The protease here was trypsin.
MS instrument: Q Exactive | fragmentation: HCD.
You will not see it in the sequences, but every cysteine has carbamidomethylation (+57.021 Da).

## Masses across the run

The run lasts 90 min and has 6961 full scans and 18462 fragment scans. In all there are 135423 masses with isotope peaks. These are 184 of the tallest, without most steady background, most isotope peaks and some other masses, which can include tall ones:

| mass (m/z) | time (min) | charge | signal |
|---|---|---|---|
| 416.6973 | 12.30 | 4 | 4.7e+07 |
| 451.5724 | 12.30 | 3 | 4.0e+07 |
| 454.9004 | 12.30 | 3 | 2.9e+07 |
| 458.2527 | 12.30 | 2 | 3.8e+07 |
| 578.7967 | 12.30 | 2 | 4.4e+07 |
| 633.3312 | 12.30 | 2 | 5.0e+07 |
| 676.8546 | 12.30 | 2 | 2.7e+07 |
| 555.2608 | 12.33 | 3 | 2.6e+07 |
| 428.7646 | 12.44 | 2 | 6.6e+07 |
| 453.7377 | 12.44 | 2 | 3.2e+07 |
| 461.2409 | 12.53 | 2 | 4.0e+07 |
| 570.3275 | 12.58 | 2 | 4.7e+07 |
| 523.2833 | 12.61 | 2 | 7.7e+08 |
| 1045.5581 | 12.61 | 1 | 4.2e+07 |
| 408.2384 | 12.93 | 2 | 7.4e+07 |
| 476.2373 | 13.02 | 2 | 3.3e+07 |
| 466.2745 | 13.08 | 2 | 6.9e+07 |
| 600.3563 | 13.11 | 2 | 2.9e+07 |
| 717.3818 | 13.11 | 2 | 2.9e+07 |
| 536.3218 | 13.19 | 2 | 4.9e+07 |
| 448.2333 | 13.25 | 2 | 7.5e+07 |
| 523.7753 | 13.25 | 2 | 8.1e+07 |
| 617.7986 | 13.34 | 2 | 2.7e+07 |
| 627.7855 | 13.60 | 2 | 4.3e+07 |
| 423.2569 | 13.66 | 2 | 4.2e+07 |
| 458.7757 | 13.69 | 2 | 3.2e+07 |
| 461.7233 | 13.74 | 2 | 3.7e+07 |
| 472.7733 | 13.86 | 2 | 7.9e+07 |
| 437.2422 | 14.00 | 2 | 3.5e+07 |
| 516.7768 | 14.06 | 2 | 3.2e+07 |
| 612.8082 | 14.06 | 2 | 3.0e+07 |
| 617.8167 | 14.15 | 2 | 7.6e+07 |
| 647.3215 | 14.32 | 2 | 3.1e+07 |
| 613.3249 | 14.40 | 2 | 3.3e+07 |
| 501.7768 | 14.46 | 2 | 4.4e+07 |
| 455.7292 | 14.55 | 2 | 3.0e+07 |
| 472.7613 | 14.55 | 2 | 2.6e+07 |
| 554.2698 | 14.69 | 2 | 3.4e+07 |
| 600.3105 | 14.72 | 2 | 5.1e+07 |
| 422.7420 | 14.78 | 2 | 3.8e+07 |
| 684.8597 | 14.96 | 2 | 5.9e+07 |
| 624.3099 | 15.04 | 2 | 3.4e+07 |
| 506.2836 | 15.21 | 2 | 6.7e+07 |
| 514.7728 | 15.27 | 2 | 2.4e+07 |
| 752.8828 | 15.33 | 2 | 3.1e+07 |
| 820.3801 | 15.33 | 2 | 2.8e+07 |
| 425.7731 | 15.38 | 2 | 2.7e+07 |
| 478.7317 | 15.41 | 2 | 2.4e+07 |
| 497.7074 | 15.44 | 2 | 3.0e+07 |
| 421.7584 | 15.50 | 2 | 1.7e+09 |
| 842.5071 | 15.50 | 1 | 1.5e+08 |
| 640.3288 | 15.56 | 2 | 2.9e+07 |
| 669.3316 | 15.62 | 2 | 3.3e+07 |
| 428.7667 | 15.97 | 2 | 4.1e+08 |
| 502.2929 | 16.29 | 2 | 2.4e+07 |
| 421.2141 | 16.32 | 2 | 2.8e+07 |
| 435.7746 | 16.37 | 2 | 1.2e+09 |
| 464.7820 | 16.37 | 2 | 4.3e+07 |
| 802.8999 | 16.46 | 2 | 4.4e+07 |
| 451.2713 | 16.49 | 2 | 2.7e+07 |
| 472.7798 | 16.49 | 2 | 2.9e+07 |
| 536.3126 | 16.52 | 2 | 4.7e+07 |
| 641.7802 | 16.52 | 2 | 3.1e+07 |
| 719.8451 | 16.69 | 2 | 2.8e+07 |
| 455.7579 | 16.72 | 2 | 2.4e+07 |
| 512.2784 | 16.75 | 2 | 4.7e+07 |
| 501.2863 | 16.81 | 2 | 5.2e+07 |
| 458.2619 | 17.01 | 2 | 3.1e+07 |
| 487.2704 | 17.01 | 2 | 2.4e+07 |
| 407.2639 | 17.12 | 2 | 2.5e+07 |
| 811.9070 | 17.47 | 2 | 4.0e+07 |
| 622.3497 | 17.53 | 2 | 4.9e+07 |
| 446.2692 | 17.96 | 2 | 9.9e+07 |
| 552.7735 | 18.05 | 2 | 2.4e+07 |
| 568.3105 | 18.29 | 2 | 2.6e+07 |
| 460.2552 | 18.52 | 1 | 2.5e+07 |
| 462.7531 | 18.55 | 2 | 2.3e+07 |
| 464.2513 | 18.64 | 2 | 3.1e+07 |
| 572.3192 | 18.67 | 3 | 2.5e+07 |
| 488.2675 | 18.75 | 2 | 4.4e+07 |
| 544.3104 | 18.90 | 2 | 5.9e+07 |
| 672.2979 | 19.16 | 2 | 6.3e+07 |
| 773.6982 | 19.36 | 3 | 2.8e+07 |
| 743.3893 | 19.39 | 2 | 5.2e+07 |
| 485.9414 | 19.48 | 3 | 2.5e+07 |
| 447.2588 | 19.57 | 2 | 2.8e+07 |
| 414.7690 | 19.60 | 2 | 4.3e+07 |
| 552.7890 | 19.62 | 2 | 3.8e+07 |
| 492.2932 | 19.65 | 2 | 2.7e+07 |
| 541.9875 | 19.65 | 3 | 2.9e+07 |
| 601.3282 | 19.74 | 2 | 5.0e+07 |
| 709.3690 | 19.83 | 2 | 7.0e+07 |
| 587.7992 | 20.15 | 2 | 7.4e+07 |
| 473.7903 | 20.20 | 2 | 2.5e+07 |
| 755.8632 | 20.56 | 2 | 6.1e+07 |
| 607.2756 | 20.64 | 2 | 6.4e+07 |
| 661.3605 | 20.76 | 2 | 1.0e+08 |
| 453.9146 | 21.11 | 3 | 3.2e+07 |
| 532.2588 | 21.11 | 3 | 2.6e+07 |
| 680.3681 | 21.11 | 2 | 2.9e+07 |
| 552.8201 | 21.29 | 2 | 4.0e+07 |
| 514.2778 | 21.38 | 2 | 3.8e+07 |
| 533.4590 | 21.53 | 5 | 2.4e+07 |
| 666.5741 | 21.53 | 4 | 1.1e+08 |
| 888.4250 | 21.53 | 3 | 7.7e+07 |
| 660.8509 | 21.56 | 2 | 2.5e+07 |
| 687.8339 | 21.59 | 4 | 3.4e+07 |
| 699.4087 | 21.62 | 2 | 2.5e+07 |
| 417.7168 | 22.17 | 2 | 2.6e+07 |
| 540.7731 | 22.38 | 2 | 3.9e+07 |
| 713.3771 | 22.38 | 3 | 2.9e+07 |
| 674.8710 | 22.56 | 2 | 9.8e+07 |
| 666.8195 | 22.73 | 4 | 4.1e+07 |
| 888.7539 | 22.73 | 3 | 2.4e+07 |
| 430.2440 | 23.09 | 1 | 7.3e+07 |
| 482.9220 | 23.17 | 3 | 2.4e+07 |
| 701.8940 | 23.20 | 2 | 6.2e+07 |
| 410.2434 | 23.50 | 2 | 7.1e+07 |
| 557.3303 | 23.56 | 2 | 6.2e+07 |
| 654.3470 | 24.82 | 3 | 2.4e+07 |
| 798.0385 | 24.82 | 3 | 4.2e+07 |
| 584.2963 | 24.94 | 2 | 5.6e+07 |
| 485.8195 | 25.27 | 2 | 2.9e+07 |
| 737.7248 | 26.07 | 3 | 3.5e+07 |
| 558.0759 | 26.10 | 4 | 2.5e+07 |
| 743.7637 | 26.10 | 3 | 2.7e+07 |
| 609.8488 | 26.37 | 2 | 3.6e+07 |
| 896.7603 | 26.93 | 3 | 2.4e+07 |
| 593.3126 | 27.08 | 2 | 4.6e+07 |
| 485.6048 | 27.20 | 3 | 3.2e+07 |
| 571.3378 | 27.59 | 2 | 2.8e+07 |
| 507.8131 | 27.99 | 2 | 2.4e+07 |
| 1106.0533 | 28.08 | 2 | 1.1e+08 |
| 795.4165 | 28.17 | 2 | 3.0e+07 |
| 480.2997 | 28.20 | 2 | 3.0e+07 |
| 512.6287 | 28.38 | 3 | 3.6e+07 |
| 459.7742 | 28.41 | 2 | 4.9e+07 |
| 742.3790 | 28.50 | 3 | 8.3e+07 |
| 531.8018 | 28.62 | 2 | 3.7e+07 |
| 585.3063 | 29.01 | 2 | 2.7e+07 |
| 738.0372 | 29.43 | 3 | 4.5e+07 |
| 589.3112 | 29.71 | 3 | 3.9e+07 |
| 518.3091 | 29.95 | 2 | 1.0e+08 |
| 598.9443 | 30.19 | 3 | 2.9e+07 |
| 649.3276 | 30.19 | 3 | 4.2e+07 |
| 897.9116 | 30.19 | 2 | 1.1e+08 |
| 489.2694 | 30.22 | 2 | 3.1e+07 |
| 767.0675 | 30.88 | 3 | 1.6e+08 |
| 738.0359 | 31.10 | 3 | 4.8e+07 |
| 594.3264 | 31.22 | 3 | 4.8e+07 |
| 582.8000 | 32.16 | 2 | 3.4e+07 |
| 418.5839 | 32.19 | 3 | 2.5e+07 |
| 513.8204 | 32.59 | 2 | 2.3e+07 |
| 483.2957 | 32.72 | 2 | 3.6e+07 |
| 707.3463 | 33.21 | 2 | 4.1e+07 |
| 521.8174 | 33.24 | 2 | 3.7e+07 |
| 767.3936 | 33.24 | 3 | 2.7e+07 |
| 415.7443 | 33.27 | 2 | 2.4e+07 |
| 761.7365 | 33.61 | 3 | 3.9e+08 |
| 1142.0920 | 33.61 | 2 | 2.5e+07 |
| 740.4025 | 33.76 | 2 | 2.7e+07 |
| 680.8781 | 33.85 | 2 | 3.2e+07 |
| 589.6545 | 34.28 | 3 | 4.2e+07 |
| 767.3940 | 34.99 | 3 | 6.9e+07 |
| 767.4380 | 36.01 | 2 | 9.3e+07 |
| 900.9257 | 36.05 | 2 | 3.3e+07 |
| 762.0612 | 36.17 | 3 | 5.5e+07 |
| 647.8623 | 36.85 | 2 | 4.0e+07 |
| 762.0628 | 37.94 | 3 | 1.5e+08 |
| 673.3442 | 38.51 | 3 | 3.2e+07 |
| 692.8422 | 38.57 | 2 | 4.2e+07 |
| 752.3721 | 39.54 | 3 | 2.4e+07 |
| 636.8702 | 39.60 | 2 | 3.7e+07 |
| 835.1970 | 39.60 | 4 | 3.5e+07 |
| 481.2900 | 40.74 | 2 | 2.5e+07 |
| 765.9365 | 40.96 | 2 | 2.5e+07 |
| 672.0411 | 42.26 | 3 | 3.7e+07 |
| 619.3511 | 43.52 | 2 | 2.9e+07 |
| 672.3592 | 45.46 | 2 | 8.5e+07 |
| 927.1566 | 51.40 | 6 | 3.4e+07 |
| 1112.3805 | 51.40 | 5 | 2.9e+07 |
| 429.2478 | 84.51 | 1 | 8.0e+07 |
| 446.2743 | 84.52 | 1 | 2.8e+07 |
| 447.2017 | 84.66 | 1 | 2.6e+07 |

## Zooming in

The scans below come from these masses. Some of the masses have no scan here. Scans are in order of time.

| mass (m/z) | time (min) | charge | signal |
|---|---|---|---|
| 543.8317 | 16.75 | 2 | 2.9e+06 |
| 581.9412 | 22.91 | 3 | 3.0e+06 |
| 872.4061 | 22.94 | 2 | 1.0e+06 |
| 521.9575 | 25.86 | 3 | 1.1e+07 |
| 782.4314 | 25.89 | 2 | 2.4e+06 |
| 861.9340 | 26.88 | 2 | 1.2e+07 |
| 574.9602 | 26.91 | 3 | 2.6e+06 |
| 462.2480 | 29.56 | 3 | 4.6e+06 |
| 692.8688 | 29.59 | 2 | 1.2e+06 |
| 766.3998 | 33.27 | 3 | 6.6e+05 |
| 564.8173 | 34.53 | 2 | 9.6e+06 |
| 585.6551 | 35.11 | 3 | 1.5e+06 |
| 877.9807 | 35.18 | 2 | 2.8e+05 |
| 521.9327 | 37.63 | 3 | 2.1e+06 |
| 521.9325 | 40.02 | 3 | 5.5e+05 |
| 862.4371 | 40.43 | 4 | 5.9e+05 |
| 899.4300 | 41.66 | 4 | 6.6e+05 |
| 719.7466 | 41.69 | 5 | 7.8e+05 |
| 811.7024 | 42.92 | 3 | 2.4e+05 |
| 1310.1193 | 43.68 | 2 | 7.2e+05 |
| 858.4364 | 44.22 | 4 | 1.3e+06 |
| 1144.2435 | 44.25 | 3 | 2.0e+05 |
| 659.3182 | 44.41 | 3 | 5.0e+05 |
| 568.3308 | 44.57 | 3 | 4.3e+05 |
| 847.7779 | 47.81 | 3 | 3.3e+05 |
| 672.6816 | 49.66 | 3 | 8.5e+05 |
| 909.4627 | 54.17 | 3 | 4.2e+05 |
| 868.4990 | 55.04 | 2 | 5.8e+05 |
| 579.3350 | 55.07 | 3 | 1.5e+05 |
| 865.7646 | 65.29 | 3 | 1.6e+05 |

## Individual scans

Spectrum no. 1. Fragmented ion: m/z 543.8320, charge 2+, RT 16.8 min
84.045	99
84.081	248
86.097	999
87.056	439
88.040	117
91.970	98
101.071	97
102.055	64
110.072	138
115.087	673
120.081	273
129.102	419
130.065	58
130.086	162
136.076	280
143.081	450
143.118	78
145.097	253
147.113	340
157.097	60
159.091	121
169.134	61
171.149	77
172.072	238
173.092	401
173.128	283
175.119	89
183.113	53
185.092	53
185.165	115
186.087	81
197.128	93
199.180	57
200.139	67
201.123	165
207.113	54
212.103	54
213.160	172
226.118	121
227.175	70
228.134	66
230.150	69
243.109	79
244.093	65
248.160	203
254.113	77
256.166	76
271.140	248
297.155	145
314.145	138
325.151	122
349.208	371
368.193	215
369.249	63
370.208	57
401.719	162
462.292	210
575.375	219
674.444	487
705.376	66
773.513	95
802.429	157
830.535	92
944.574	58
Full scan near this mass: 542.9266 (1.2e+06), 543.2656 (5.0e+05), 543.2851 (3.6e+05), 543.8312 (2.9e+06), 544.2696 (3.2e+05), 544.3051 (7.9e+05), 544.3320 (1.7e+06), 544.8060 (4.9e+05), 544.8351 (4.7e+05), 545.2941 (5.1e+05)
What each peak is: 84.081 immonium K-NH3, 86.097 immonium L/I, 87.056 immonium N, 115.087 a2, 129.102 y1-H2O, 130.086 y1-NH3, 143.081 b2, 147.113 y1, 157.097 int GV, 172.072 int NG, 185.165 int VI-CO, 186.087 int AN, 199.180 int II-CO, 213.160 int VI, 227.175 int II, 230.150 y2-H2O, 243.109 int ANG, 248.160 y2, 256.166 int GVV, 271.140 int NGV, 314.145 b4, 349.208 y3, 369.249 int GVVI, 370.208 int NGVV, 462.292 y4, 575.375 y5, 674.444 y6, 773.513 y7, 830.535 y8, 944.574 y9
Call: AANGVVIITTK
Estimated confidence: about even, 50%
Runners-up: AANGVVLITTK - about even, 50%
Leucine and isoleucine cannot be told apart here.

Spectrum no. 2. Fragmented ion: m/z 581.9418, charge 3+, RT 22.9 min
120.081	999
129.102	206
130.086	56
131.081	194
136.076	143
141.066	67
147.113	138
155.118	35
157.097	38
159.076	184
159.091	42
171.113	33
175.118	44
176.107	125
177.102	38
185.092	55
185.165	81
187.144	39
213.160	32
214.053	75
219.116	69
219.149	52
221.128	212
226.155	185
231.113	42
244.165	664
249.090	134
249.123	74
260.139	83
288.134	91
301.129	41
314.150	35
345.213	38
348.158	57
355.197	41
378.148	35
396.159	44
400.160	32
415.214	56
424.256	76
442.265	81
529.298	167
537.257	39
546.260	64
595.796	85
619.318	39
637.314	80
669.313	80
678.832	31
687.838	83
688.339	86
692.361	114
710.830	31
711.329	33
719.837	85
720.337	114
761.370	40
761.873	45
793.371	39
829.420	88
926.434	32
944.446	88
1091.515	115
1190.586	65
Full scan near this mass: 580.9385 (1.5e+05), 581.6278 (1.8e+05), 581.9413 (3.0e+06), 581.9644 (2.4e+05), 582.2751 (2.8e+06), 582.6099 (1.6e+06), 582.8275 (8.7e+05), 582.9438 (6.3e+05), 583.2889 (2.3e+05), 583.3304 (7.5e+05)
What each peak is: 120.081 immonium F, 129.102 y1-H2O, 130.086 y1-NH3, 131.081 a2, 136.076 immonium Y, 141.066 b2-H2O, 147.113 y1, 157.097 int SP-CO, 159.076 b2, 185.092 int SP, 221.128 int TF-CO, 226.155 y2-H2O, 231.113 int TF-H2O, 244.165 y2, 249.090 int TM(ox), 249.123 int TF, 288.134 b3-H2O, 301.129 int HY, 345.213 y3, 348.158 int TM(ox)V, 378.148 int FTM(ox)-H2O, 396.159 int FTM(ox), 400.160 int FDH, 415.214 y7++, 424.256 y4-H2O, 442.265 y4, 529.298 y5, 537.257 y9-H2O++, 546.260 y9++, 595.796 y10++, 637.314 y11-CH4SO++, 669.313 y11++, 687.838 y12-CH4SO++, 688.339 y12-CH4SO++ 13C, 692.361 y6, 710.830 y12-H2O++, 711.329 y12-NH3++, 719.837 y12++, 720.337 y12++ 13C, 761.370 y13-CH4SO++, 761.873 y13-CH4SO++ 13C, 793.371 y13++, 829.420 y7, 926.434 y8-H2O, 944.446 y8, 1091.515 y9, 1190.586 y10
Call: GTFTM(ox)VFDHYSPTPK
Estimated confidence: almost certain, 99%

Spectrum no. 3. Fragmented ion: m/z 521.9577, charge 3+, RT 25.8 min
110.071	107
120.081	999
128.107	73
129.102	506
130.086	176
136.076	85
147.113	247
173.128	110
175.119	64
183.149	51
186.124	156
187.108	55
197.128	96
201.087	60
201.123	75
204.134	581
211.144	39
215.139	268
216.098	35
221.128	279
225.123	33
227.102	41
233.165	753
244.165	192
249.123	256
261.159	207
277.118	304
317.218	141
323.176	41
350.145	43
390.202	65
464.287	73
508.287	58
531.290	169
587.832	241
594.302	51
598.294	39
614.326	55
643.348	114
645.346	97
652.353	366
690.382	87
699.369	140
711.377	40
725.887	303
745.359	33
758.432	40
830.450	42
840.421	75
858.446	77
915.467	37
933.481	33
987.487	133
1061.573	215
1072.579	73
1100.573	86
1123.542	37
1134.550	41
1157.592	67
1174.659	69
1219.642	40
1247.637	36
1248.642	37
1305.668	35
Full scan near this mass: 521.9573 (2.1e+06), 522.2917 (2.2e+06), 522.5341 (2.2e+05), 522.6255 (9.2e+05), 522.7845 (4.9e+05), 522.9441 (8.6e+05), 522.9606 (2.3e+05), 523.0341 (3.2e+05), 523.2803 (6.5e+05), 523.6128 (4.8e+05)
What each peak is: 120.081 immonium F, 129.102 y1-H2O, 130.086 y1-NH3, 147.113 y1, 173.128 int IS-CO, 186.124 y2-H2O, 187.108 y2-NH3, 201.123 int IS, 204.134 y2, 216.098 int SQ, 227.102 int PE, 233.165 a2, 249.123 int FE-CO, 261.159 b2, 277.118 int FE, 317.218 y3, 390.202 b3, 464.287 y4, 531.290 y9++, 587.832 y10++, 643.348 y11-H2O++, 652.353 y11++, 690.382 y6, 725.887 y12++, 1061.573 y9, 1072.579 a9, 1100.573 b9, 1174.659 y10, 1219.642 a10, 1247.637 b10, 1248.642 b10 13C
Call: IFEISQRPEFLGK
Estimated confidence: almost certain, 99%

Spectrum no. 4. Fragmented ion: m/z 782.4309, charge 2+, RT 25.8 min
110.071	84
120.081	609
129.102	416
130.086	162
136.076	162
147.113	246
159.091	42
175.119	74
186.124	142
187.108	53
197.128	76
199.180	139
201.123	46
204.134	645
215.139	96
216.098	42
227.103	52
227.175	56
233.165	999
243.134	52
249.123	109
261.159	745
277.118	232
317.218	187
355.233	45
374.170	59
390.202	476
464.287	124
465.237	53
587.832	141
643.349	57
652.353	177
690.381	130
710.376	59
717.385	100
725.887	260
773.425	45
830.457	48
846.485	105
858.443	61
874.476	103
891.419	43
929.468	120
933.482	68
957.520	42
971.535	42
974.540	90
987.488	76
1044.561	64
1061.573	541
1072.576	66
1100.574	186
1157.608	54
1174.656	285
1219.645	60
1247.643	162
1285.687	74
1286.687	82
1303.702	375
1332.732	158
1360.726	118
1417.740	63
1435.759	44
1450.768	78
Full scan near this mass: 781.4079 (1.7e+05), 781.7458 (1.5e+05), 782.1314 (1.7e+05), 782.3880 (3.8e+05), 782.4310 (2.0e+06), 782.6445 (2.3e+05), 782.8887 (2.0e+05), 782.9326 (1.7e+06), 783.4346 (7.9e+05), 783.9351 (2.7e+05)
The same neutral mass as scan 3, at another charge and at about the same time. The peaks in common include that scan's y3, y4, y6, y9, y10, y10++, y11++ and y12++.
What each peak is: 120.081 immonium F, 129.102 y1-H2O, 130.086 y1-NH3, 147.113 y1, 186.124 y2-H2O, 187.108 y2-NH3, 201.123 int IS, 204.134 y2, 215.139 int EI-CO, 216.098 int SQ, 227.103 int PE, 233.165 a2, 243.134 int EI, 249.123 int FE-CO, 261.159 b2, 277.118 int FE, 317.218 y3, 374.170 int PEF, 390.202 b3, 464.287 y4, 587.832 y10++, 643.349 y11-H2O++, 652.353 y11++, 690.381 y6, 725.887 y12++, 773.425 p-H2O++, 846.485 y7, 874.476 b7, 957.520 y8-NH3, 971.535 b8, 974.540 y8, 1061.573 y9, 1072.576 a9, 1100.574 b9, 1174.656 y10, 1219.645 a10, 1247.643 b10, 1285.687 y11-H2O, 1286.687 y11-H2O 13C, 1303.702 y11, 1332.732 a11, 1360.726 b11, 1417.740 b12, 1450.768 y12
Call: IFEISQRPEFLGK
Estimated confidence: almost certain, 99%

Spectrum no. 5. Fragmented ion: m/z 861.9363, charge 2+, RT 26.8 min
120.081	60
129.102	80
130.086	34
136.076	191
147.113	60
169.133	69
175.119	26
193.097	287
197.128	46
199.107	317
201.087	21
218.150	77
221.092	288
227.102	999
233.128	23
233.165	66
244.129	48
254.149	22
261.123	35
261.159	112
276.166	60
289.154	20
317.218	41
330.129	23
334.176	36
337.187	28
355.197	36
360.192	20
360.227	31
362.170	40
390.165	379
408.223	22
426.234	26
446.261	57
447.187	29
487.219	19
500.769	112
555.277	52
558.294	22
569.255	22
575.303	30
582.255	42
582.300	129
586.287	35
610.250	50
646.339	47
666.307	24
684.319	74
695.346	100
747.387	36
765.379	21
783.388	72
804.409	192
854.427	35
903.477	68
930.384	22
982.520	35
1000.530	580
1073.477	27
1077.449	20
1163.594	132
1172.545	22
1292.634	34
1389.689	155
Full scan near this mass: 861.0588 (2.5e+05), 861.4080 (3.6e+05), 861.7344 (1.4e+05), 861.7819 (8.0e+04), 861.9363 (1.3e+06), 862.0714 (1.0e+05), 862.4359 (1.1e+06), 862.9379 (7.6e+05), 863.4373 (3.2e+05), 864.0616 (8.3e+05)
What each peak is: 129.102 y1-H2O, 130.086 y1-NH3, 136.076 immonium Y, 147.113 y1, 169.133 int PV-CO, 193.097 a2, 197.128 int PV, 199.107 int PE-CO, 201.087 int AE, 218.150 y2, 221.092 b2, 227.102 int PE, 233.128 int YP-CO, 254.149 int PVG, 261.123 int YP, 317.218 y3, 330.129 int AEE, 334.176 b3, 355.197 int PVGT, 360.192 int YPV, 390.165 int PEY, 426.234 int PVGTA, 446.261 y4, 487.219 int PEYP, 500.769 y10++, 555.277 int PVGTAE, 575.303 y5, 582.300 y11++, 586.287 int PEYPV, 646.339 y6, 695.346 y13++, 747.387 y7, 804.409 y8, 903.477 y9, 982.520 y10-H2O, 1000.530 y10, 1163.594 y11, 1292.634 y12, 1389.689 y13
Call: GYIPEYPVGTAEEVAK
Estimated confidence: almost certain, 99%

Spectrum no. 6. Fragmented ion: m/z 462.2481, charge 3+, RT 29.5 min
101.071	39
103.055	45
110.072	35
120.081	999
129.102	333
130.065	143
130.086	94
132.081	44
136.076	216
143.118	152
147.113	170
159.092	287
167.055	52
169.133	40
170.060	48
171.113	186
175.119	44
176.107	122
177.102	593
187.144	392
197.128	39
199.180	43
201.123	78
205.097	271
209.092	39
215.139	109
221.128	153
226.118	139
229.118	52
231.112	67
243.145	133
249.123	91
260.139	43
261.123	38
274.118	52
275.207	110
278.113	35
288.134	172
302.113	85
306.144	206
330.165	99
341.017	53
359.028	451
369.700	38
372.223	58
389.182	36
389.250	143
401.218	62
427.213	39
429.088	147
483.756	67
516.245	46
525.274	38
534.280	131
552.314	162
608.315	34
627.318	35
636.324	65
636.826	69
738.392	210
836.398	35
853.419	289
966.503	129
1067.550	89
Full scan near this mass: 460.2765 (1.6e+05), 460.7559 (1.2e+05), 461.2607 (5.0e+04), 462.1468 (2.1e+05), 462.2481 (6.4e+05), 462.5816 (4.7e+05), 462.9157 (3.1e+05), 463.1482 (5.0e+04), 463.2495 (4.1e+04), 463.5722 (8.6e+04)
What each peak is: 120.081 immonium F, 129.102 y1-H2O, 130.086 y1-NH3, 136.076 immonium Y, 143.118 a2, 147.113 y1, 159.092 immonium W, 171.113 b2, 177.102 int GF-CO, 187.144 int TL-CO, 197.128 int TL-H2O, 201.123 int LD-CO, 205.097 int GF, 215.139 int TL, 221.128 int FT-CO, 229.118 int LD, 231.112 int FT-H2O, 243.145 int NK, 249.123 int FT, 274.118 int DW-CO, 275.207 y2, 278.113 int YN, 288.134 int GFT-H2O, 302.113 int DW, 306.144 int GFT, 330.165 int TLD, 369.700 y5++, 372.223 y3-NH3, 389.250 y3, 401.218 b4-H2O, 427.213 y6++, 483.756 y7++, 516.245 int TLDW, 525.274 y8-H2O++, 534.280 y8++, 552.314 y4, 627.318 y10-H2O++, 636.324 y10++, 636.826 y10++ 13C, 738.392 y5, 836.398 y6-NH3, 853.419 y6, 966.503 y7, 1067.550 y8
Call: LGFTLDWYNKK
Estimated confidence: almost certain, 99%

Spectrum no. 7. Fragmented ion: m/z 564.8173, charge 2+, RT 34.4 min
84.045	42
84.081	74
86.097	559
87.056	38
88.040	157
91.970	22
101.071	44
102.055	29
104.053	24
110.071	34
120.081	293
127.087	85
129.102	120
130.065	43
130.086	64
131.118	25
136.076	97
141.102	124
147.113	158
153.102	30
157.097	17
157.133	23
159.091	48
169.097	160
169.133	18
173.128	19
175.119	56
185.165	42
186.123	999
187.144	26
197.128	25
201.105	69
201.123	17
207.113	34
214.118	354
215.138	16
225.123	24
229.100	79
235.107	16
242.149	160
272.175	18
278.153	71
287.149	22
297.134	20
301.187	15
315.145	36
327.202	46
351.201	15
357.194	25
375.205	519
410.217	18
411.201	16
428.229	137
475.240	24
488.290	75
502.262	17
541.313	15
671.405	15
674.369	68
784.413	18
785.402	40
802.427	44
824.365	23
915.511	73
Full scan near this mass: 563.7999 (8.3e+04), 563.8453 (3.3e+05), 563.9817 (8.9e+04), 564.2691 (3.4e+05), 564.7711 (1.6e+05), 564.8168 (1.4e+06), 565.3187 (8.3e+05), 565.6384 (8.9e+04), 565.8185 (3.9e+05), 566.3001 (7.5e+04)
What each peak is: 84.045 immonium Q-NH3, 84.081 immonium K-NH3, 86.097 immonium L/I, 87.056 a1, 101.071 immonium Q, 104.053 immonium M, 129.102 y1-H2O, 130.086 y1-NH3, 147.113 y1, 159.091 immonium W, 186.123 a2, 201.105 int PM-CO, 214.118 b2, 229.100 int PM, 242.149 int IQ, 278.153 y2, 287.149 int QW-CO, 315.145 int QW, 327.202 b3, 357.194 y3-H2O, 375.205 y3, 428.229 int IQW, 488.290 y4, 541.313 int IQWL, 674.369 y5, 785.402 y6-NH3, 802.427 y6, 915.511 y7
Call: NVIQWLPMK
Estimated confidence: almost certain, 99%

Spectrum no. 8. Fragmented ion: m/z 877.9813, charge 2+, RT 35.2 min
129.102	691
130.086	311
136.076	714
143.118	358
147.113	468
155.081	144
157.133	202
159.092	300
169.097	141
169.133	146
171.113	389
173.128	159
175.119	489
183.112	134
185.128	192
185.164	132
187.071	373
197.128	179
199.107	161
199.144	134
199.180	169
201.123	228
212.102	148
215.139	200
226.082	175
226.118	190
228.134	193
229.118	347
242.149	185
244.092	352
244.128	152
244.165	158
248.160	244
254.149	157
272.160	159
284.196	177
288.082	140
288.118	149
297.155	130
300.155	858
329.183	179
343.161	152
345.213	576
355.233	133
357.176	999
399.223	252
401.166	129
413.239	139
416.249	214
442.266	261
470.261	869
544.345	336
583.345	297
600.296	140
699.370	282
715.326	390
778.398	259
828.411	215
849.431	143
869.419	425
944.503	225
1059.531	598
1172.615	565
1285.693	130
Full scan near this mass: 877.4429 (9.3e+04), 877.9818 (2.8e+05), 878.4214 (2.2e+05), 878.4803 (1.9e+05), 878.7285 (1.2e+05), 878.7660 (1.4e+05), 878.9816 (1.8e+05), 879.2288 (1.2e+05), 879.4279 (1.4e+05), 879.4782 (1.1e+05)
What each peak is: 129.102 y1-H2O, 130.086 y1-NH3, 143.118 a2, 147.113 y1, 171.113 b2, 248.160 y2, 284.196 b3, 288.082 int N(deam)GD, 300.155 int IDA, 345.213 y3, 399.223 b4, 401.166 int LN(deam)GD, 413.239 int IIDA, 416.249 y4, 442.266 a5, 470.261 b5, 544.345 y5, 583.345 b6, 944.503 y9, 1059.531 y10, 1172.615 y11, 1285.693 y12
Call: GIIDAILN(deam)GDIDKAPTK
Estimated confidence: almost certain, 99%

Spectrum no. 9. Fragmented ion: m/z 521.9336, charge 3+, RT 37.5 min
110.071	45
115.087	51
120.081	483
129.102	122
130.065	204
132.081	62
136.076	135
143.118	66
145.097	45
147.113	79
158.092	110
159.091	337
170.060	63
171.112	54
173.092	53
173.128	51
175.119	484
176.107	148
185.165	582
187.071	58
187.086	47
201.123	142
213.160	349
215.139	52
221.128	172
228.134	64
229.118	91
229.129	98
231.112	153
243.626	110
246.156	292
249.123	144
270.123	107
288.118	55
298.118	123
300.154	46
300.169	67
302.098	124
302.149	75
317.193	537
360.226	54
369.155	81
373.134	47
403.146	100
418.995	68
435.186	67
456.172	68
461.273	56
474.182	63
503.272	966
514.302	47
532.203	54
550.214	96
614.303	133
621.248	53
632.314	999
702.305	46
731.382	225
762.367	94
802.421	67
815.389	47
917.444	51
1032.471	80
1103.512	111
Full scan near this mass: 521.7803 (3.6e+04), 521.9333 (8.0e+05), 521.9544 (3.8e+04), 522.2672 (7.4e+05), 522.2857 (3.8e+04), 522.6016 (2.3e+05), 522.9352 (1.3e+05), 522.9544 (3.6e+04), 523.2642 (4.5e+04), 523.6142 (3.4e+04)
What each peak is: none made
Call: not identified

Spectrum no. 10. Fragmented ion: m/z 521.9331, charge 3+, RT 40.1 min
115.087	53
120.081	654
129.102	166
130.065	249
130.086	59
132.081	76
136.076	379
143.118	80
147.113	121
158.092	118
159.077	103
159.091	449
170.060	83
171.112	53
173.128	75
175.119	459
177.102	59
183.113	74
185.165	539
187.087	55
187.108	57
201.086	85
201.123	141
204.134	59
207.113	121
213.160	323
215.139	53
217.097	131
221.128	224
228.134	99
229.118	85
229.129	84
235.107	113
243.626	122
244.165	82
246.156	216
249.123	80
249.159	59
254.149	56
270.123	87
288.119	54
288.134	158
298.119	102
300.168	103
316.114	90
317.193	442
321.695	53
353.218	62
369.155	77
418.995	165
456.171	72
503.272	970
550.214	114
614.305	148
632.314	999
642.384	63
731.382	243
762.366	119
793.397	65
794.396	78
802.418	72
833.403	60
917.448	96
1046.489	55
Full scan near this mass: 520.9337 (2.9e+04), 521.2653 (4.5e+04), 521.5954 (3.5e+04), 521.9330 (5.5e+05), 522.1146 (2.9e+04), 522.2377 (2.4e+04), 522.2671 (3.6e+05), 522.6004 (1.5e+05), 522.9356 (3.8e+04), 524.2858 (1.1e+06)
What each peak is: none made
Call: no reliable match

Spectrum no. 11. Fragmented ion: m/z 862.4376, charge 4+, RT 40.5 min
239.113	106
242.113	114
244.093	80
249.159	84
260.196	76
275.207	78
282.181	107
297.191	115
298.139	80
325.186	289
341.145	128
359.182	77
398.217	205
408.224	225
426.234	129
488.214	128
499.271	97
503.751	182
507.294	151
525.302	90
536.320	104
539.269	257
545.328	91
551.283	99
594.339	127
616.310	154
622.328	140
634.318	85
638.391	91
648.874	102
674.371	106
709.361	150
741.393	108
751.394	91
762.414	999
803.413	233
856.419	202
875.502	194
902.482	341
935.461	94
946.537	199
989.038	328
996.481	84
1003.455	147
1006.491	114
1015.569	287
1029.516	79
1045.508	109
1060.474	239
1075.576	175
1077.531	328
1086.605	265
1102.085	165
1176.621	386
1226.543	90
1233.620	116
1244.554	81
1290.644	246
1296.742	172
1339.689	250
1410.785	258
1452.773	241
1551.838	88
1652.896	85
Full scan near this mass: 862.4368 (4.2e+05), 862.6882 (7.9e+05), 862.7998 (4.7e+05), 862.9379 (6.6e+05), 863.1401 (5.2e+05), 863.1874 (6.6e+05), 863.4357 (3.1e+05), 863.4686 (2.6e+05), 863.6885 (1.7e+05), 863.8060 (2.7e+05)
What each peak is: 239.113 int HT, 242.113 int GPS, 244.093 int EN, 275.207 y2, 282.181 int ALP, 325.186 int PNL, 341.145 int EPN, 398.217 b3, 426.234 int PNLT, 488.214 int PENF, 499.271 b4, 525.302 int PNLTV, 536.320 y4, 551.283 int PEPNL, 594.339 b5-H2O, 616.310 int PENFK, 638.391 int PNLTVL, 741.393 b6, 762.414 y6, 856.419 b7, 875.502 y7, 946.537 y8, 989.038 y17++, 996.481 b9-CH4SO, 1003.455 b8, 1045.508 b19-H2O++, 1060.474 b9, 1075.576 y9, 1102.085 y19++, 1176.621 y10, 1226.543 b11-H2O, 1244.554 b11, 1339.689 y11, 1452.773 y12, 1551.838 y13, 1652.896 y14
Call: FLHTLEDM(ox)GPSPEPNLTVLYTEALPENFKK
Estimated confidence: almost certain, 99%

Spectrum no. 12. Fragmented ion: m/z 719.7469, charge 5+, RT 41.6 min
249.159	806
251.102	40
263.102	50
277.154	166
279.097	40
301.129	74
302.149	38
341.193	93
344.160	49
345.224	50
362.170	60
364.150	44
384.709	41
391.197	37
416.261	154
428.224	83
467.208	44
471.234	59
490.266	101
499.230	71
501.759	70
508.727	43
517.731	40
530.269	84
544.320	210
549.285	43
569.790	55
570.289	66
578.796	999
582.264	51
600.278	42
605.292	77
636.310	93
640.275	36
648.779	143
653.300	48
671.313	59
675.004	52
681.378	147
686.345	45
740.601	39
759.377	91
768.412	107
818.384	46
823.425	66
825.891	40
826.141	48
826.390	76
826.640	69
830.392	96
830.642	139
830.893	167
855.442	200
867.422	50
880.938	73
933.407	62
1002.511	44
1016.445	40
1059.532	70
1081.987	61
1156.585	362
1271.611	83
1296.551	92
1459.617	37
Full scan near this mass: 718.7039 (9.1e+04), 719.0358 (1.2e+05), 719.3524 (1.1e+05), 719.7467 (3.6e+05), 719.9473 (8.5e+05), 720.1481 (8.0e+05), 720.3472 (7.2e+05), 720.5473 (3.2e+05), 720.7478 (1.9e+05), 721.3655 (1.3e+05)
What each peak is: 249.159 a2, 251.102 int DY-CO, 263.102 int FD, 277.154 b2, 279.097 int DY, 301.129 int YH, 302.149 int PGF, 341.193 y6++, 344.160 int YPT-H2O, 345.224 y3, 362.170 int YPT, 364.150 int FDT, 384.709 y7++, 391.197 int DKF, 416.261 y4, 428.224 y8++, 490.266 int VDKF, 499.230 int PTYH, 501.759 y9++, 530.269 y10++, 544.320 y5, 549.285 y15+++, 569.790 y11-H2O++, 570.289 y11-H2O++ 13C, 578.796 y11++, 600.278 int PTYHT, 636.310 y12++, 671.313 int PTYHTA, 675.004 y18+++, 681.378 y6, 759.377 y14++, 768.412 y7, 823.425 y15++, 855.442 y8, 880.938 y16++, 1002.511 y9, 1059.532 y10, 1156.585 y11, 1271.611 y12
Call: IYPTYHTAFDTFDYVDKFVDPGFSSHQAVAR
Estimated confidence: almost certain, 99%

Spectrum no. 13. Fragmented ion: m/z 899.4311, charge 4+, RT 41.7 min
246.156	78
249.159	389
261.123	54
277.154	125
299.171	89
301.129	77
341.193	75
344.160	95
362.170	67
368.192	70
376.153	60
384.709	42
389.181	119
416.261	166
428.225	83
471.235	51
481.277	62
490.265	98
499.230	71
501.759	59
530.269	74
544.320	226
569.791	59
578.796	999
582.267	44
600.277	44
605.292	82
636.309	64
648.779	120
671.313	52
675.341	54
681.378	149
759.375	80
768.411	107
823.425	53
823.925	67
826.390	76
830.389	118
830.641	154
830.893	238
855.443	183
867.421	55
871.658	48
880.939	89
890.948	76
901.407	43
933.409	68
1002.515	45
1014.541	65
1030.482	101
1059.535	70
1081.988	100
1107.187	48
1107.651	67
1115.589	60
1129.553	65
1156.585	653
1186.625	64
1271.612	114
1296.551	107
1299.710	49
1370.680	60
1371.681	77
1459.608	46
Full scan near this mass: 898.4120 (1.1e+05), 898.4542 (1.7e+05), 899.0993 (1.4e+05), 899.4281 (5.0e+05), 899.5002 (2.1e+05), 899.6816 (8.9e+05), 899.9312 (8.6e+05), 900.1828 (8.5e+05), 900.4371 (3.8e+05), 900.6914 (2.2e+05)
Same neutral mass as scan 12, at another charge and at about the same time. The peaks in common include that scan's y10++, y11, y11++, y12, y12++, y14++, y15++ and y16++.
What each peak is: 246.156 y2, 249.159 a2, 261.123 int YP, 277.154 b2, 299.171 int QAV, 301.129 int YH, 341.193 y6++, 344.160 int YPT-H2O, 362.170 int YPT, 384.709 y7++, 389.181 int PGFS, 416.261 y4, 428.225 y8++, 490.265 int VDKF, 499.230 int PTYH, 501.759 y9++, 530.269 y10++, 544.320 y5, 569.791 y11-H2O++, 578.796 y11++, 600.277 int PTYHT, 636.309 y12++, 671.313 int PTYHTA, 681.378 y6, 759.375 y14++, 768.411 y7, 823.425 y15++, 823.925 y15++ 13C, 830.389 y29++++, 830.641 y29++++ 13C, 830.893 y29++++ 13C2, 855.443 y8, 880.939 y16++, 1002.515 y9, 1030.482 b17-H2O++, 1059.535 y10, 1156.585 y11, 1271.612 y12, 1370.680 y13, 1371.681 y13 13C
Call: IYPTYHTAFDTFDYVDKFVDPGFSSHQAVAR
Estimated confidence: almost certain, 99%

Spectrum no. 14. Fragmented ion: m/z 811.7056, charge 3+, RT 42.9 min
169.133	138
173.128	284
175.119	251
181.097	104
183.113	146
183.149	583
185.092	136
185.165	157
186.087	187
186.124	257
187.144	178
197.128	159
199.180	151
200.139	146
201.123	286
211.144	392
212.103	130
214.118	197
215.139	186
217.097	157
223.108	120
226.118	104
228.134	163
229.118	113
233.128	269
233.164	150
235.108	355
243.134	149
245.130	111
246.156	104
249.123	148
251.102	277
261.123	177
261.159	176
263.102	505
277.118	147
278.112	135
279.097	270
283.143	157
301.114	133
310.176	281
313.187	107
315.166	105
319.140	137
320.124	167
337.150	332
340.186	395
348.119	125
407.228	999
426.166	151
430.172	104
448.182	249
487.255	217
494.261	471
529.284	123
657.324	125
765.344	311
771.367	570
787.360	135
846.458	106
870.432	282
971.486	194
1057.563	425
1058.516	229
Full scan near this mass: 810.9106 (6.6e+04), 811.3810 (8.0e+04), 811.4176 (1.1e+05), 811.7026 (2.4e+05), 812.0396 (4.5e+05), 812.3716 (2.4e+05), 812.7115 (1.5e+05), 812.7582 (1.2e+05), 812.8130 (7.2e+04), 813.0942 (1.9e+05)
What each peak is: 235.108 a2, 263.102 b2, 301.114 int DGQ, 310.176 y2, 315.166 int TVN, 320.124 b3, 340.186 int PIE, 407.228 y3, 426.166 int FYD, 430.172 b4-H2O, 448.182 b4, 487.255 int PIEF, 494.261 y4, 657.324 y5, 765.344 int PIEFYD, 771.367 y6, 787.360 b7, 870.432 y7, 971.486 y8, 1058.516 y9
Call: FDGQPIEFYDYSTVNYSPYK
Estimated confidence: almost certain, 99%

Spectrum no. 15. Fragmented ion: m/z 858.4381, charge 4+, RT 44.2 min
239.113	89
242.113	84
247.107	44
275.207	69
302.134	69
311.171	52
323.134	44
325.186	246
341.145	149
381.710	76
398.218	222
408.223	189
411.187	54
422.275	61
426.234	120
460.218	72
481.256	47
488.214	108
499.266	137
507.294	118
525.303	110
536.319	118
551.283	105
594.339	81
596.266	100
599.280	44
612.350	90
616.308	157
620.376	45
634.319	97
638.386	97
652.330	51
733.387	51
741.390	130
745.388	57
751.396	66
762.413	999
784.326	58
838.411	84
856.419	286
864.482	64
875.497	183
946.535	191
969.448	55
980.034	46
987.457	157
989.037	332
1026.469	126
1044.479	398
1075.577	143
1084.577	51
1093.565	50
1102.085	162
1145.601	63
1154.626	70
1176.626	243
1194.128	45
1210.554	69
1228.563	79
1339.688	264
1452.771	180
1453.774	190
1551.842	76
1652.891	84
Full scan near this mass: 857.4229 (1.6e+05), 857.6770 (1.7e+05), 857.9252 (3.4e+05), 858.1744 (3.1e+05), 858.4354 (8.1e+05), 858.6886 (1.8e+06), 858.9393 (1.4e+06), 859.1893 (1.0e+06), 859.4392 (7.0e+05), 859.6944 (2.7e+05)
Relative to scan 11, this peptide measures about 16.00 Da lighter. Recurring here: scan 11's y9, y10, y11, y12, y13, y14, y17++ and y19++. Shifted by that mass: that scan's b8 to 987.457, b9 to 1044.479, b11 to 1228.563.
What each peak is: 239.113 int HT, 242.113 int GPS, 275.207 y2, 302.134 int TEA, 323.134 int EPN-H2O, 325.186 int PNL, 341.145 int EPN, 381.710 y6++, 398.218 b3, 411.187 int PSPE, 422.275 y3, 426.234 int PNLT, 481.256 b4-H2O, 488.214 int PENF, 499.266 b4, 525.303 int PNLTV, 536.319 y4, 551.283 int PEPNL, 594.339 b5-H2O, 612.350 b5, 616.308 int PENFK, 638.386 int PNLTVL, 652.330 int PEPNLT, 741.390 b6, 745.388 y6-NH3, 762.413 y6, 838.411 b7-H2O, 856.419 b7, 875.497 y7, 946.535 y8, 969.448 b8-H2O, 980.034 y17-H2O++, 987.457 b8, 989.037 y17++, 1026.469 b9-H2O, 1044.479 b9, 1075.577 y9, 1093.565 y19-NH3++, 1102.085 y19++, 1145.601 y20++, 1176.626 y10, 1194.128 y21++, 1210.554 b11-H2O, 1228.563 b11, 1339.688 y11, 1452.771 y12, 1453.774 y12 13C, 1551.842 y13, 1652.891 y14
Call: FLHTLEDMGPSPEPNLTVLYTEALPENFKK
Estimated confidence: almost certain, 99%

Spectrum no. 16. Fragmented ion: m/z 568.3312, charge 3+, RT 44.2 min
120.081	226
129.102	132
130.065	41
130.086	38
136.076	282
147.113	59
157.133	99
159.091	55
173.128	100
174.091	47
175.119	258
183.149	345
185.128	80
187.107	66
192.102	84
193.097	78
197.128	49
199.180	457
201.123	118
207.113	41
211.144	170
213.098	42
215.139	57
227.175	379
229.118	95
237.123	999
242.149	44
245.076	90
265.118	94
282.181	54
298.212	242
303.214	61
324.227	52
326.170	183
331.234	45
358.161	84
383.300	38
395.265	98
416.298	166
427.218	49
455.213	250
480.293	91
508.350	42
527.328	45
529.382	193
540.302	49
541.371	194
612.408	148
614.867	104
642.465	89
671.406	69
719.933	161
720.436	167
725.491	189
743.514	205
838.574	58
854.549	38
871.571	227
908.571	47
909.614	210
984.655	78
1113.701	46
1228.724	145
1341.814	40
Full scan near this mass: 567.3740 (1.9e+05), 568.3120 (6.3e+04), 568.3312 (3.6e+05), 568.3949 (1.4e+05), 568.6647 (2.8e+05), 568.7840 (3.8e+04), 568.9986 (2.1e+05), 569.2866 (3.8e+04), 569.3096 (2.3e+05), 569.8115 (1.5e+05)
What each peak is: 136.076 immonium Y, 175.119 y1, 183.149 int PL-CO, 197.128 int TL-H2O, 199.180 int LI-CO, 201.123 int LD-CO, 211.144 int PL, 215.139 int TL, 227.175 int LI, 229.118 int LD, 237.123 a2, 242.149 int IQ, 245.076 int DE, 265.118 b2, 303.214 y2, 326.170 int PLD, 358.161 int LDE, 416.298 y3, 455.213 int PLDE, 480.293 y12+++, 529.382 y4, 614.867 y10++, 642.465 y5, 671.406 y11++, 719.933 y12++, 720.436 y12++ 13C, 743.514 y6, 854.549 y7-NH3, 871.571 y7, 984.655 y8, 1113.701 y9, 1228.724 y10, 1341.814 y11
Call: TYPLDEIQTLILKR
Estimated confidence: almost certain, 99%

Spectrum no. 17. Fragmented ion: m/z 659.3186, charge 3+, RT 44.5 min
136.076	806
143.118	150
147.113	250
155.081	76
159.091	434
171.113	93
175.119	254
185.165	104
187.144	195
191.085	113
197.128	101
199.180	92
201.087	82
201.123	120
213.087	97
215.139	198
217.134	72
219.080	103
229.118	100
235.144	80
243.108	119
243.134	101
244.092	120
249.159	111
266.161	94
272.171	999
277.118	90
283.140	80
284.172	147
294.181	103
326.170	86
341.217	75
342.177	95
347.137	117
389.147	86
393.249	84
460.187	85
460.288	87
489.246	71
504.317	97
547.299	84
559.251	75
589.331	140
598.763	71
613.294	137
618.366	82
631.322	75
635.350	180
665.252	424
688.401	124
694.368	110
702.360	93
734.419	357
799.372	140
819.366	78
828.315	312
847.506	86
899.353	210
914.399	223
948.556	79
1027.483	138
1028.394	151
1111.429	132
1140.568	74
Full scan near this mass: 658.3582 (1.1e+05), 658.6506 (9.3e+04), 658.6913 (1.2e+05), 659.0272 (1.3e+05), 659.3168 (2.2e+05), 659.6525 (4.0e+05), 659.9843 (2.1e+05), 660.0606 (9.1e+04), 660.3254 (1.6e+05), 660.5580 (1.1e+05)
What each peak is: 136.076 immonium Y, 147.113 y1, 197.128 y3++, 342.177 int VNQ, 393.249 y3, 489.246 int VNQF, 635.350 y5, 665.252 b5, 734.419 y6, 828.315 b6, 847.506 y7, 899.353 b7, 948.556 y8, 1028.394 b8, 1111.429 b9-H2O
Call: DRDYDYAETIVNQFVK
Estimated confidence: almost certain, 99%

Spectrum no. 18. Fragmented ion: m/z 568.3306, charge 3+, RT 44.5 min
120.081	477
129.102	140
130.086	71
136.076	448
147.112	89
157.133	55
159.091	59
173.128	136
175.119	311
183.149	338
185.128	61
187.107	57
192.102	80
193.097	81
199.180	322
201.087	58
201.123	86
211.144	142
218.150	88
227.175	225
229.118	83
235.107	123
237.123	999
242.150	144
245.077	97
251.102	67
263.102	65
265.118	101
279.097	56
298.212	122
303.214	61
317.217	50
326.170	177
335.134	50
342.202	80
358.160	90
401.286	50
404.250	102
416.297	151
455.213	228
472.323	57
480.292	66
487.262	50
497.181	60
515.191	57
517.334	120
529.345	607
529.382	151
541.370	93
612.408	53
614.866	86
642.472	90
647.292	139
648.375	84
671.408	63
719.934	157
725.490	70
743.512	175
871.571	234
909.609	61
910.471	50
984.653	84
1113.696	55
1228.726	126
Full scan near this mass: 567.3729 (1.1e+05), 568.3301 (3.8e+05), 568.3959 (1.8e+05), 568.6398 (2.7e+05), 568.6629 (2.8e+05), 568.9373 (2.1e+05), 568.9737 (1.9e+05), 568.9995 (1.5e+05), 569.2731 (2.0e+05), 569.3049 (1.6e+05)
Same precursor as scan 16 and at about the same time. Shared peaks include that scan's y7, y8, y9, y10, y10++, y11++, y12++ and y12+++.
What each peak is: 136.076 immonium Y, 175.119 y1, 237.123 a2, 265.118 b2, 303.214 y2, 326.170 int PLD, 358.160 int LDE, 416.297 y3, 455.213 int PLDE, 480.292 y12+++, 529.382 y4, 614.866 y10++, 671.408 y11++, 719.934 y12++, 743.512 y6, 871.571 y7, 984.653 y8, 1113.696 y9, 1228.726 y10
Call: TYPLDEIQTLILKR
Estimated confidence: almost certain, 99%

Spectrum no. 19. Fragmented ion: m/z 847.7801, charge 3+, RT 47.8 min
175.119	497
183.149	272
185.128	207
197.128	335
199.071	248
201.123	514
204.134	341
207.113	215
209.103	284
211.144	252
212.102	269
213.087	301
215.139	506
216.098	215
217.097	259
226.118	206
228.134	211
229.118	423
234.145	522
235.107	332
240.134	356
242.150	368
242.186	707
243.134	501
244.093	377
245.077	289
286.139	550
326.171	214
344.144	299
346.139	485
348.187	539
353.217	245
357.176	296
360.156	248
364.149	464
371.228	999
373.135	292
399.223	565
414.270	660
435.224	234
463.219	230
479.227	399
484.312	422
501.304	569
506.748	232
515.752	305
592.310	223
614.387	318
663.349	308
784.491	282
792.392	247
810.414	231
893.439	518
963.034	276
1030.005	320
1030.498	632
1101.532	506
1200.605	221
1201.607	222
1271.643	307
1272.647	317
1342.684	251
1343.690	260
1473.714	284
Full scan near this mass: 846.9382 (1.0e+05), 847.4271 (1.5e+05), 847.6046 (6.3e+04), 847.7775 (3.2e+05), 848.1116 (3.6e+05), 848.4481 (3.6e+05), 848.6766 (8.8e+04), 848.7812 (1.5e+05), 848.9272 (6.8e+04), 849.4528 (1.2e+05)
What each peak is: 234.145 y2, 242.150 int AAV, 242.186 b2, 344.144 int DEV, 348.187 y3, 353.217 b3-H2O, 357.176 int LQD, 360.156 int EVM, 371.228 b3, 373.135 int QDE, 479.227 y4, 484.312 b4, 506.748 y9-H2O++, 515.752 y9++, 592.310 y5, 663.349 y6, 792.392 y7, 893.439 y8, 1030.498 y9, 1101.532 y10, 1200.605 y11, 1201.607 y11 13C, 1271.643 y12, 1272.647 y12 13C, 1342.684 y13, 1343.690 y13 13C, 1473.714 y14
Call: IKELLQDEVMAAVAHTEALMNSK
Estimated confidence: highly likely, 90%

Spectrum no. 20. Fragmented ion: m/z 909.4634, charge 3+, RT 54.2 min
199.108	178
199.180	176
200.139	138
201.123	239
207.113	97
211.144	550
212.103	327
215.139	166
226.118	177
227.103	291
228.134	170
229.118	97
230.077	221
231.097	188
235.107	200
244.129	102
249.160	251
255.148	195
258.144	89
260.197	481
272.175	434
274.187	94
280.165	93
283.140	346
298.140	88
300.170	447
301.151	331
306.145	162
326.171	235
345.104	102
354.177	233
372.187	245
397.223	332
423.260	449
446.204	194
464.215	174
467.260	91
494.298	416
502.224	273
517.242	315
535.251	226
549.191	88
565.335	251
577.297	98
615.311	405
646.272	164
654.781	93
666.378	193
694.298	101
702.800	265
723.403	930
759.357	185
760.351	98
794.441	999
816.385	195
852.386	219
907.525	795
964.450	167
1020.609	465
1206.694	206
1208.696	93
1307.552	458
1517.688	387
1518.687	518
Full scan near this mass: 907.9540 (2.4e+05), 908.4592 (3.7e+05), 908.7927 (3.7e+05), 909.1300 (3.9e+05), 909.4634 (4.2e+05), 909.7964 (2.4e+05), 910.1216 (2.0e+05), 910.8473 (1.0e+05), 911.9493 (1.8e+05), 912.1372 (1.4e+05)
What each peak is: 201.123 int DI-CO, 207.113 int AY-CO, 211.144 int PL, 226.118 int TAA-H2O, 229.118 int DI, 230.077 int ND, 235.107 int AY, 244.129 int TAA, 258.144 int IGS, 260.197 y2, 272.175 a3, 283.140 b3-NH3, 300.170 b3, 301.151 int AGTA, 306.145 int AAY, 326.171 int DPL, 345.104 int NDD, 397.223 int PLW, 423.260 y3, 494.298 y4, 502.224 b5, 565.335 y5, 615.311 b6, 666.378 y6, 694.298 b14-NH3++, 702.800 b14++, 723.403 y7, 759.357 b8, 794.441 y8, 816.385 b9, 852.386 b16++, 907.525 y9, 1020.609 y10, 1206.694 y11, 1307.552 b13, 1517.688 b15, 1518.687 b15 13C
Call: KGNSDIGSGFNDDPLWLIAGTAAYIK via the M+3 peak
Estimated confidence: more likely than not, 80%
Runners-up: KGNSDIGSGFNDDPLWLIAGTAAYLK via the M+3 peak - less likely, 20%
Leucine and isoleucine cannot be told apart here.

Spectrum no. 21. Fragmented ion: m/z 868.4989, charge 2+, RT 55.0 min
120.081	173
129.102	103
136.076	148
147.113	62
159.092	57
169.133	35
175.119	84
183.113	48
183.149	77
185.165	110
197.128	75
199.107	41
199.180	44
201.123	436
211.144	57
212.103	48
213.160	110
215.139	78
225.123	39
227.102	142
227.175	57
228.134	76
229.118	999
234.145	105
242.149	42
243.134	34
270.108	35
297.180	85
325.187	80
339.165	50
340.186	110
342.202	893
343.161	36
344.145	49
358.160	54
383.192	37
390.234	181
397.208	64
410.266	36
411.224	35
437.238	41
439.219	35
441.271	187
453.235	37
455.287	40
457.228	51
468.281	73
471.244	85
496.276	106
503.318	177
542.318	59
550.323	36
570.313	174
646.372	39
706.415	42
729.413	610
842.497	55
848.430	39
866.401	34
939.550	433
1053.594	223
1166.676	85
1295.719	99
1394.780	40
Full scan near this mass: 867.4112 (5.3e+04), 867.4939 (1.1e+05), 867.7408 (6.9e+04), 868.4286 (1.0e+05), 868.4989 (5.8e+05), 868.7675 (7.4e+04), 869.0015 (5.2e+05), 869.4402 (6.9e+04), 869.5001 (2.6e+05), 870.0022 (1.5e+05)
What each peak is: 129.102 y1-H2O, 147.113 y1, 183.149 int PL-CO, 185.165 int LV-CO, 199.107 int PE-CO, 199.180 int LL-CO, 201.123 a2, 211.144 int PL, 212.103 int NP, 213.160 int LV, 215.139 int EI-CO, 225.123 int EI-H2O, 227.102 int PE, 227.175 int LL, 228.134 int IN, 229.118 b2, 234.145 y2, 243.134 int EI, 325.187 int INP, 340.186 int LPE, 342.202 b3, 390.234 y4, 397.208 int PEIG, 437.238 int PLPE, 441.271 b4, 455.287 int LLVE, 496.276 int PEIGV, 503.318 y5, 542.318 a5, 550.323 int PLPEI, 570.313 b5, 729.413 y7, 842.497 y8, 939.550 y9, 1053.594 y10, 1166.676 y11, 1295.719 y12, 1394.780 y13
Call: DLLVEINPLPEIGVSK
Estimated confidence: almost certain, 99%

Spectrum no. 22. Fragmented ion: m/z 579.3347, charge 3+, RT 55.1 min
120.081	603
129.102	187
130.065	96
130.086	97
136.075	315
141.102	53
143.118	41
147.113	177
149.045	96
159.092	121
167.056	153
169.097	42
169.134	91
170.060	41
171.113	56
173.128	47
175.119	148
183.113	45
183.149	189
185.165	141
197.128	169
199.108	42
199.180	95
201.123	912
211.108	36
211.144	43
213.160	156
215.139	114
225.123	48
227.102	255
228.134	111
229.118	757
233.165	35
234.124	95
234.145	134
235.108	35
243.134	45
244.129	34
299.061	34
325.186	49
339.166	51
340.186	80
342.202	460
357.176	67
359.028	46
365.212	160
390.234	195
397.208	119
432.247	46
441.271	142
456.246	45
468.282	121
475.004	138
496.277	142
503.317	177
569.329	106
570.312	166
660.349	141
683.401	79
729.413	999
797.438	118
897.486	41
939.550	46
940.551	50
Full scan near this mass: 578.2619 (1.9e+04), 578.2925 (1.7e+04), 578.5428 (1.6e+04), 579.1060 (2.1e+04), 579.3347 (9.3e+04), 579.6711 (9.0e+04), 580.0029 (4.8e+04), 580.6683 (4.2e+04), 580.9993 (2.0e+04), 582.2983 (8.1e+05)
Same neutral mass as scan 21, in a different charge state and at about the same time. Recurring here: that scan's b4, b5, y1, y2, y4, y5, y7 and y9.
What each peak is: 129.102 y1-H2O, 130.086 y1-NH3, 143.118 int IG-CO, 147.113 y1, 171.113 int IG, 183.149 int PL-CO, 185.165 int LV-CO, 199.108 int PE-CO, 201.123 a2, 211.108 b2-H2O, 211.144 int PL, 213.160 int LV, 215.139 int EI-CO, 225.123 int EI-H2O, 227.102 int PE, 228.134 int IN, 229.118 b2, 234.145 y2, 243.134 int EI, 244.129 int GVS, 325.186 int INP, 339.166 int EIN-H2O, 340.186 int LPE, 342.202 b3, 357.176 int EIN, 365.212 y7++, 390.234 y4, 397.208 int PEIG, 441.271 b4, 456.246 int VEIN, 496.277 int PEIGV, 503.317 y5, 570.312 b5, 683.401 b6, 729.413 y7, 797.438 b7, 939.550 y9, 940.551 y9 13C
Call: DLLVEINPLPEIGVSK
Estimated confidence: almost certain, 99%

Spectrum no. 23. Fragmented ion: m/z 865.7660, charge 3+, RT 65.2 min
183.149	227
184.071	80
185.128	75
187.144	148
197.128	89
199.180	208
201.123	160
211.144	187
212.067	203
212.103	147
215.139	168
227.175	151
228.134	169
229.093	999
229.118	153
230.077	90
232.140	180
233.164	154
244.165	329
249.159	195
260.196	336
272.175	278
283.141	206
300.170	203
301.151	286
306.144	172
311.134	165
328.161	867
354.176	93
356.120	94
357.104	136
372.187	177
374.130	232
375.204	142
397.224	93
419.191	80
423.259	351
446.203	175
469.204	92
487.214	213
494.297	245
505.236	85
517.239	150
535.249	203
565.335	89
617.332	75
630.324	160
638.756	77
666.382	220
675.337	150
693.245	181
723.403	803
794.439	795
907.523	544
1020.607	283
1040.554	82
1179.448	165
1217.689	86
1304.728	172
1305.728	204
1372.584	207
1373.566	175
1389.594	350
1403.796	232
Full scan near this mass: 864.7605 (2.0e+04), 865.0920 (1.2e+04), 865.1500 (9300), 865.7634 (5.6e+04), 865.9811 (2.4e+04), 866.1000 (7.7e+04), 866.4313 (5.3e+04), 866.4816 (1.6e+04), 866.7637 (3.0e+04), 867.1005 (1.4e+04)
What each peak is: 260.196 y2, 301.151 int AGTA, 306.144 int AAY, 356.120 b4-H2O, 357.104 b4-NH3, 374.130 b4, 397.224 int PLW, 423.259 y3, 469.204 b5-H2O, 487.214 b5, 494.297 y4, 565.335 y5, 666.382 y6, 723.403 y7, 794.439 y8, 907.523 y9, 1020.607 y10, 1179.448 b12, 1389.594 b14
Call: GNSDIGSGFNDDPLWLIAGTAAYLK
Estimated confidence: about even, 50%
Runners-up: GNSDIGSGFNDDPLWLIAGTAAYIK - about even, 50%
Leucine and isoleucine cannot be told apart here.

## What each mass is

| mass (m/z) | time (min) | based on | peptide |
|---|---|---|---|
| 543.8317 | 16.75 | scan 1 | AANGVVIITTK (I or L uncertain) |
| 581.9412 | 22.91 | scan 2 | GTFTM(ox)VFDHYSPTPK |
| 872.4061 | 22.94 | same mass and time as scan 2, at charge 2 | GTFTM(ox)VFDHYSPTPK |
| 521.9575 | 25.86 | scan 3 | IFEISQRPEFLGK |
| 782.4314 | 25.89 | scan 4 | IFEISQRPEFLGK |
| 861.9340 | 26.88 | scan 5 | GYIPEYPVGTAEEVAK |
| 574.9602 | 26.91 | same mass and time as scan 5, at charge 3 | GYIPEYPVGTAEEVAK |
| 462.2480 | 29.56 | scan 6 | LGFTLDWYNKK |
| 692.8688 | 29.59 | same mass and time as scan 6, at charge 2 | LGFTLDWYNKK |
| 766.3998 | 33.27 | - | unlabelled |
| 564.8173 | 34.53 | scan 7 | NVIQWLPMK |
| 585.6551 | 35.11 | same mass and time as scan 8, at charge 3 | GIIDAILN(deam)GDIDKAPTK |
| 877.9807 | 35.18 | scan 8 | GIIDAILN(deam)GDIDKAPTK |
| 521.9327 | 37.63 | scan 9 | unlabelled |
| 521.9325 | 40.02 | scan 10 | unlabelled |
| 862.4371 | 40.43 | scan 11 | FLHTLEDM(ox)GPSPEPNLTVLYTEALPENFKK |
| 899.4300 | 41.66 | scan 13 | IYPTYHTAFDTFDYVDKFVDPGFSSHQAVAR |
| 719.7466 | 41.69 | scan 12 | IYPTYHTAFDTFDYVDKFVDPGFSSHQAVAR |
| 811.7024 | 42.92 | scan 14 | FDGQPIEFYDYSTVNYSPYK |
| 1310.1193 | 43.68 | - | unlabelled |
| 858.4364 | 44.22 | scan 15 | FLHTLEDMGPSPEPNLTVLYTEALPENFKK |
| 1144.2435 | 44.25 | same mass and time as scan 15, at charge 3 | FLHTLEDMGPSPEPNLTVLYTEALPENFKK |
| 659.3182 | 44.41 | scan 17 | DRDYDYAETIVNQFVK |
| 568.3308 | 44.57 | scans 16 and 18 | TYPLDEIQTLILKR |
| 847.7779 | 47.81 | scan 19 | IKELLQDEVMAAVAHTEALMNSK |
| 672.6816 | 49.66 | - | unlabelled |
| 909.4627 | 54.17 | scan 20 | KGNSDIGSGFNDDPLWLIAGTAAYIK via the M+3 peak (I or L uncertain) |
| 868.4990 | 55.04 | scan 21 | DLLVEINPLPEIGVSK |
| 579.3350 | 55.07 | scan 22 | DLLVEINPLPEIGVSK |
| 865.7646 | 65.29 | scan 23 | GNSDIGSGFNDDPLWLIAGTAAYLK (I or L uncertain) |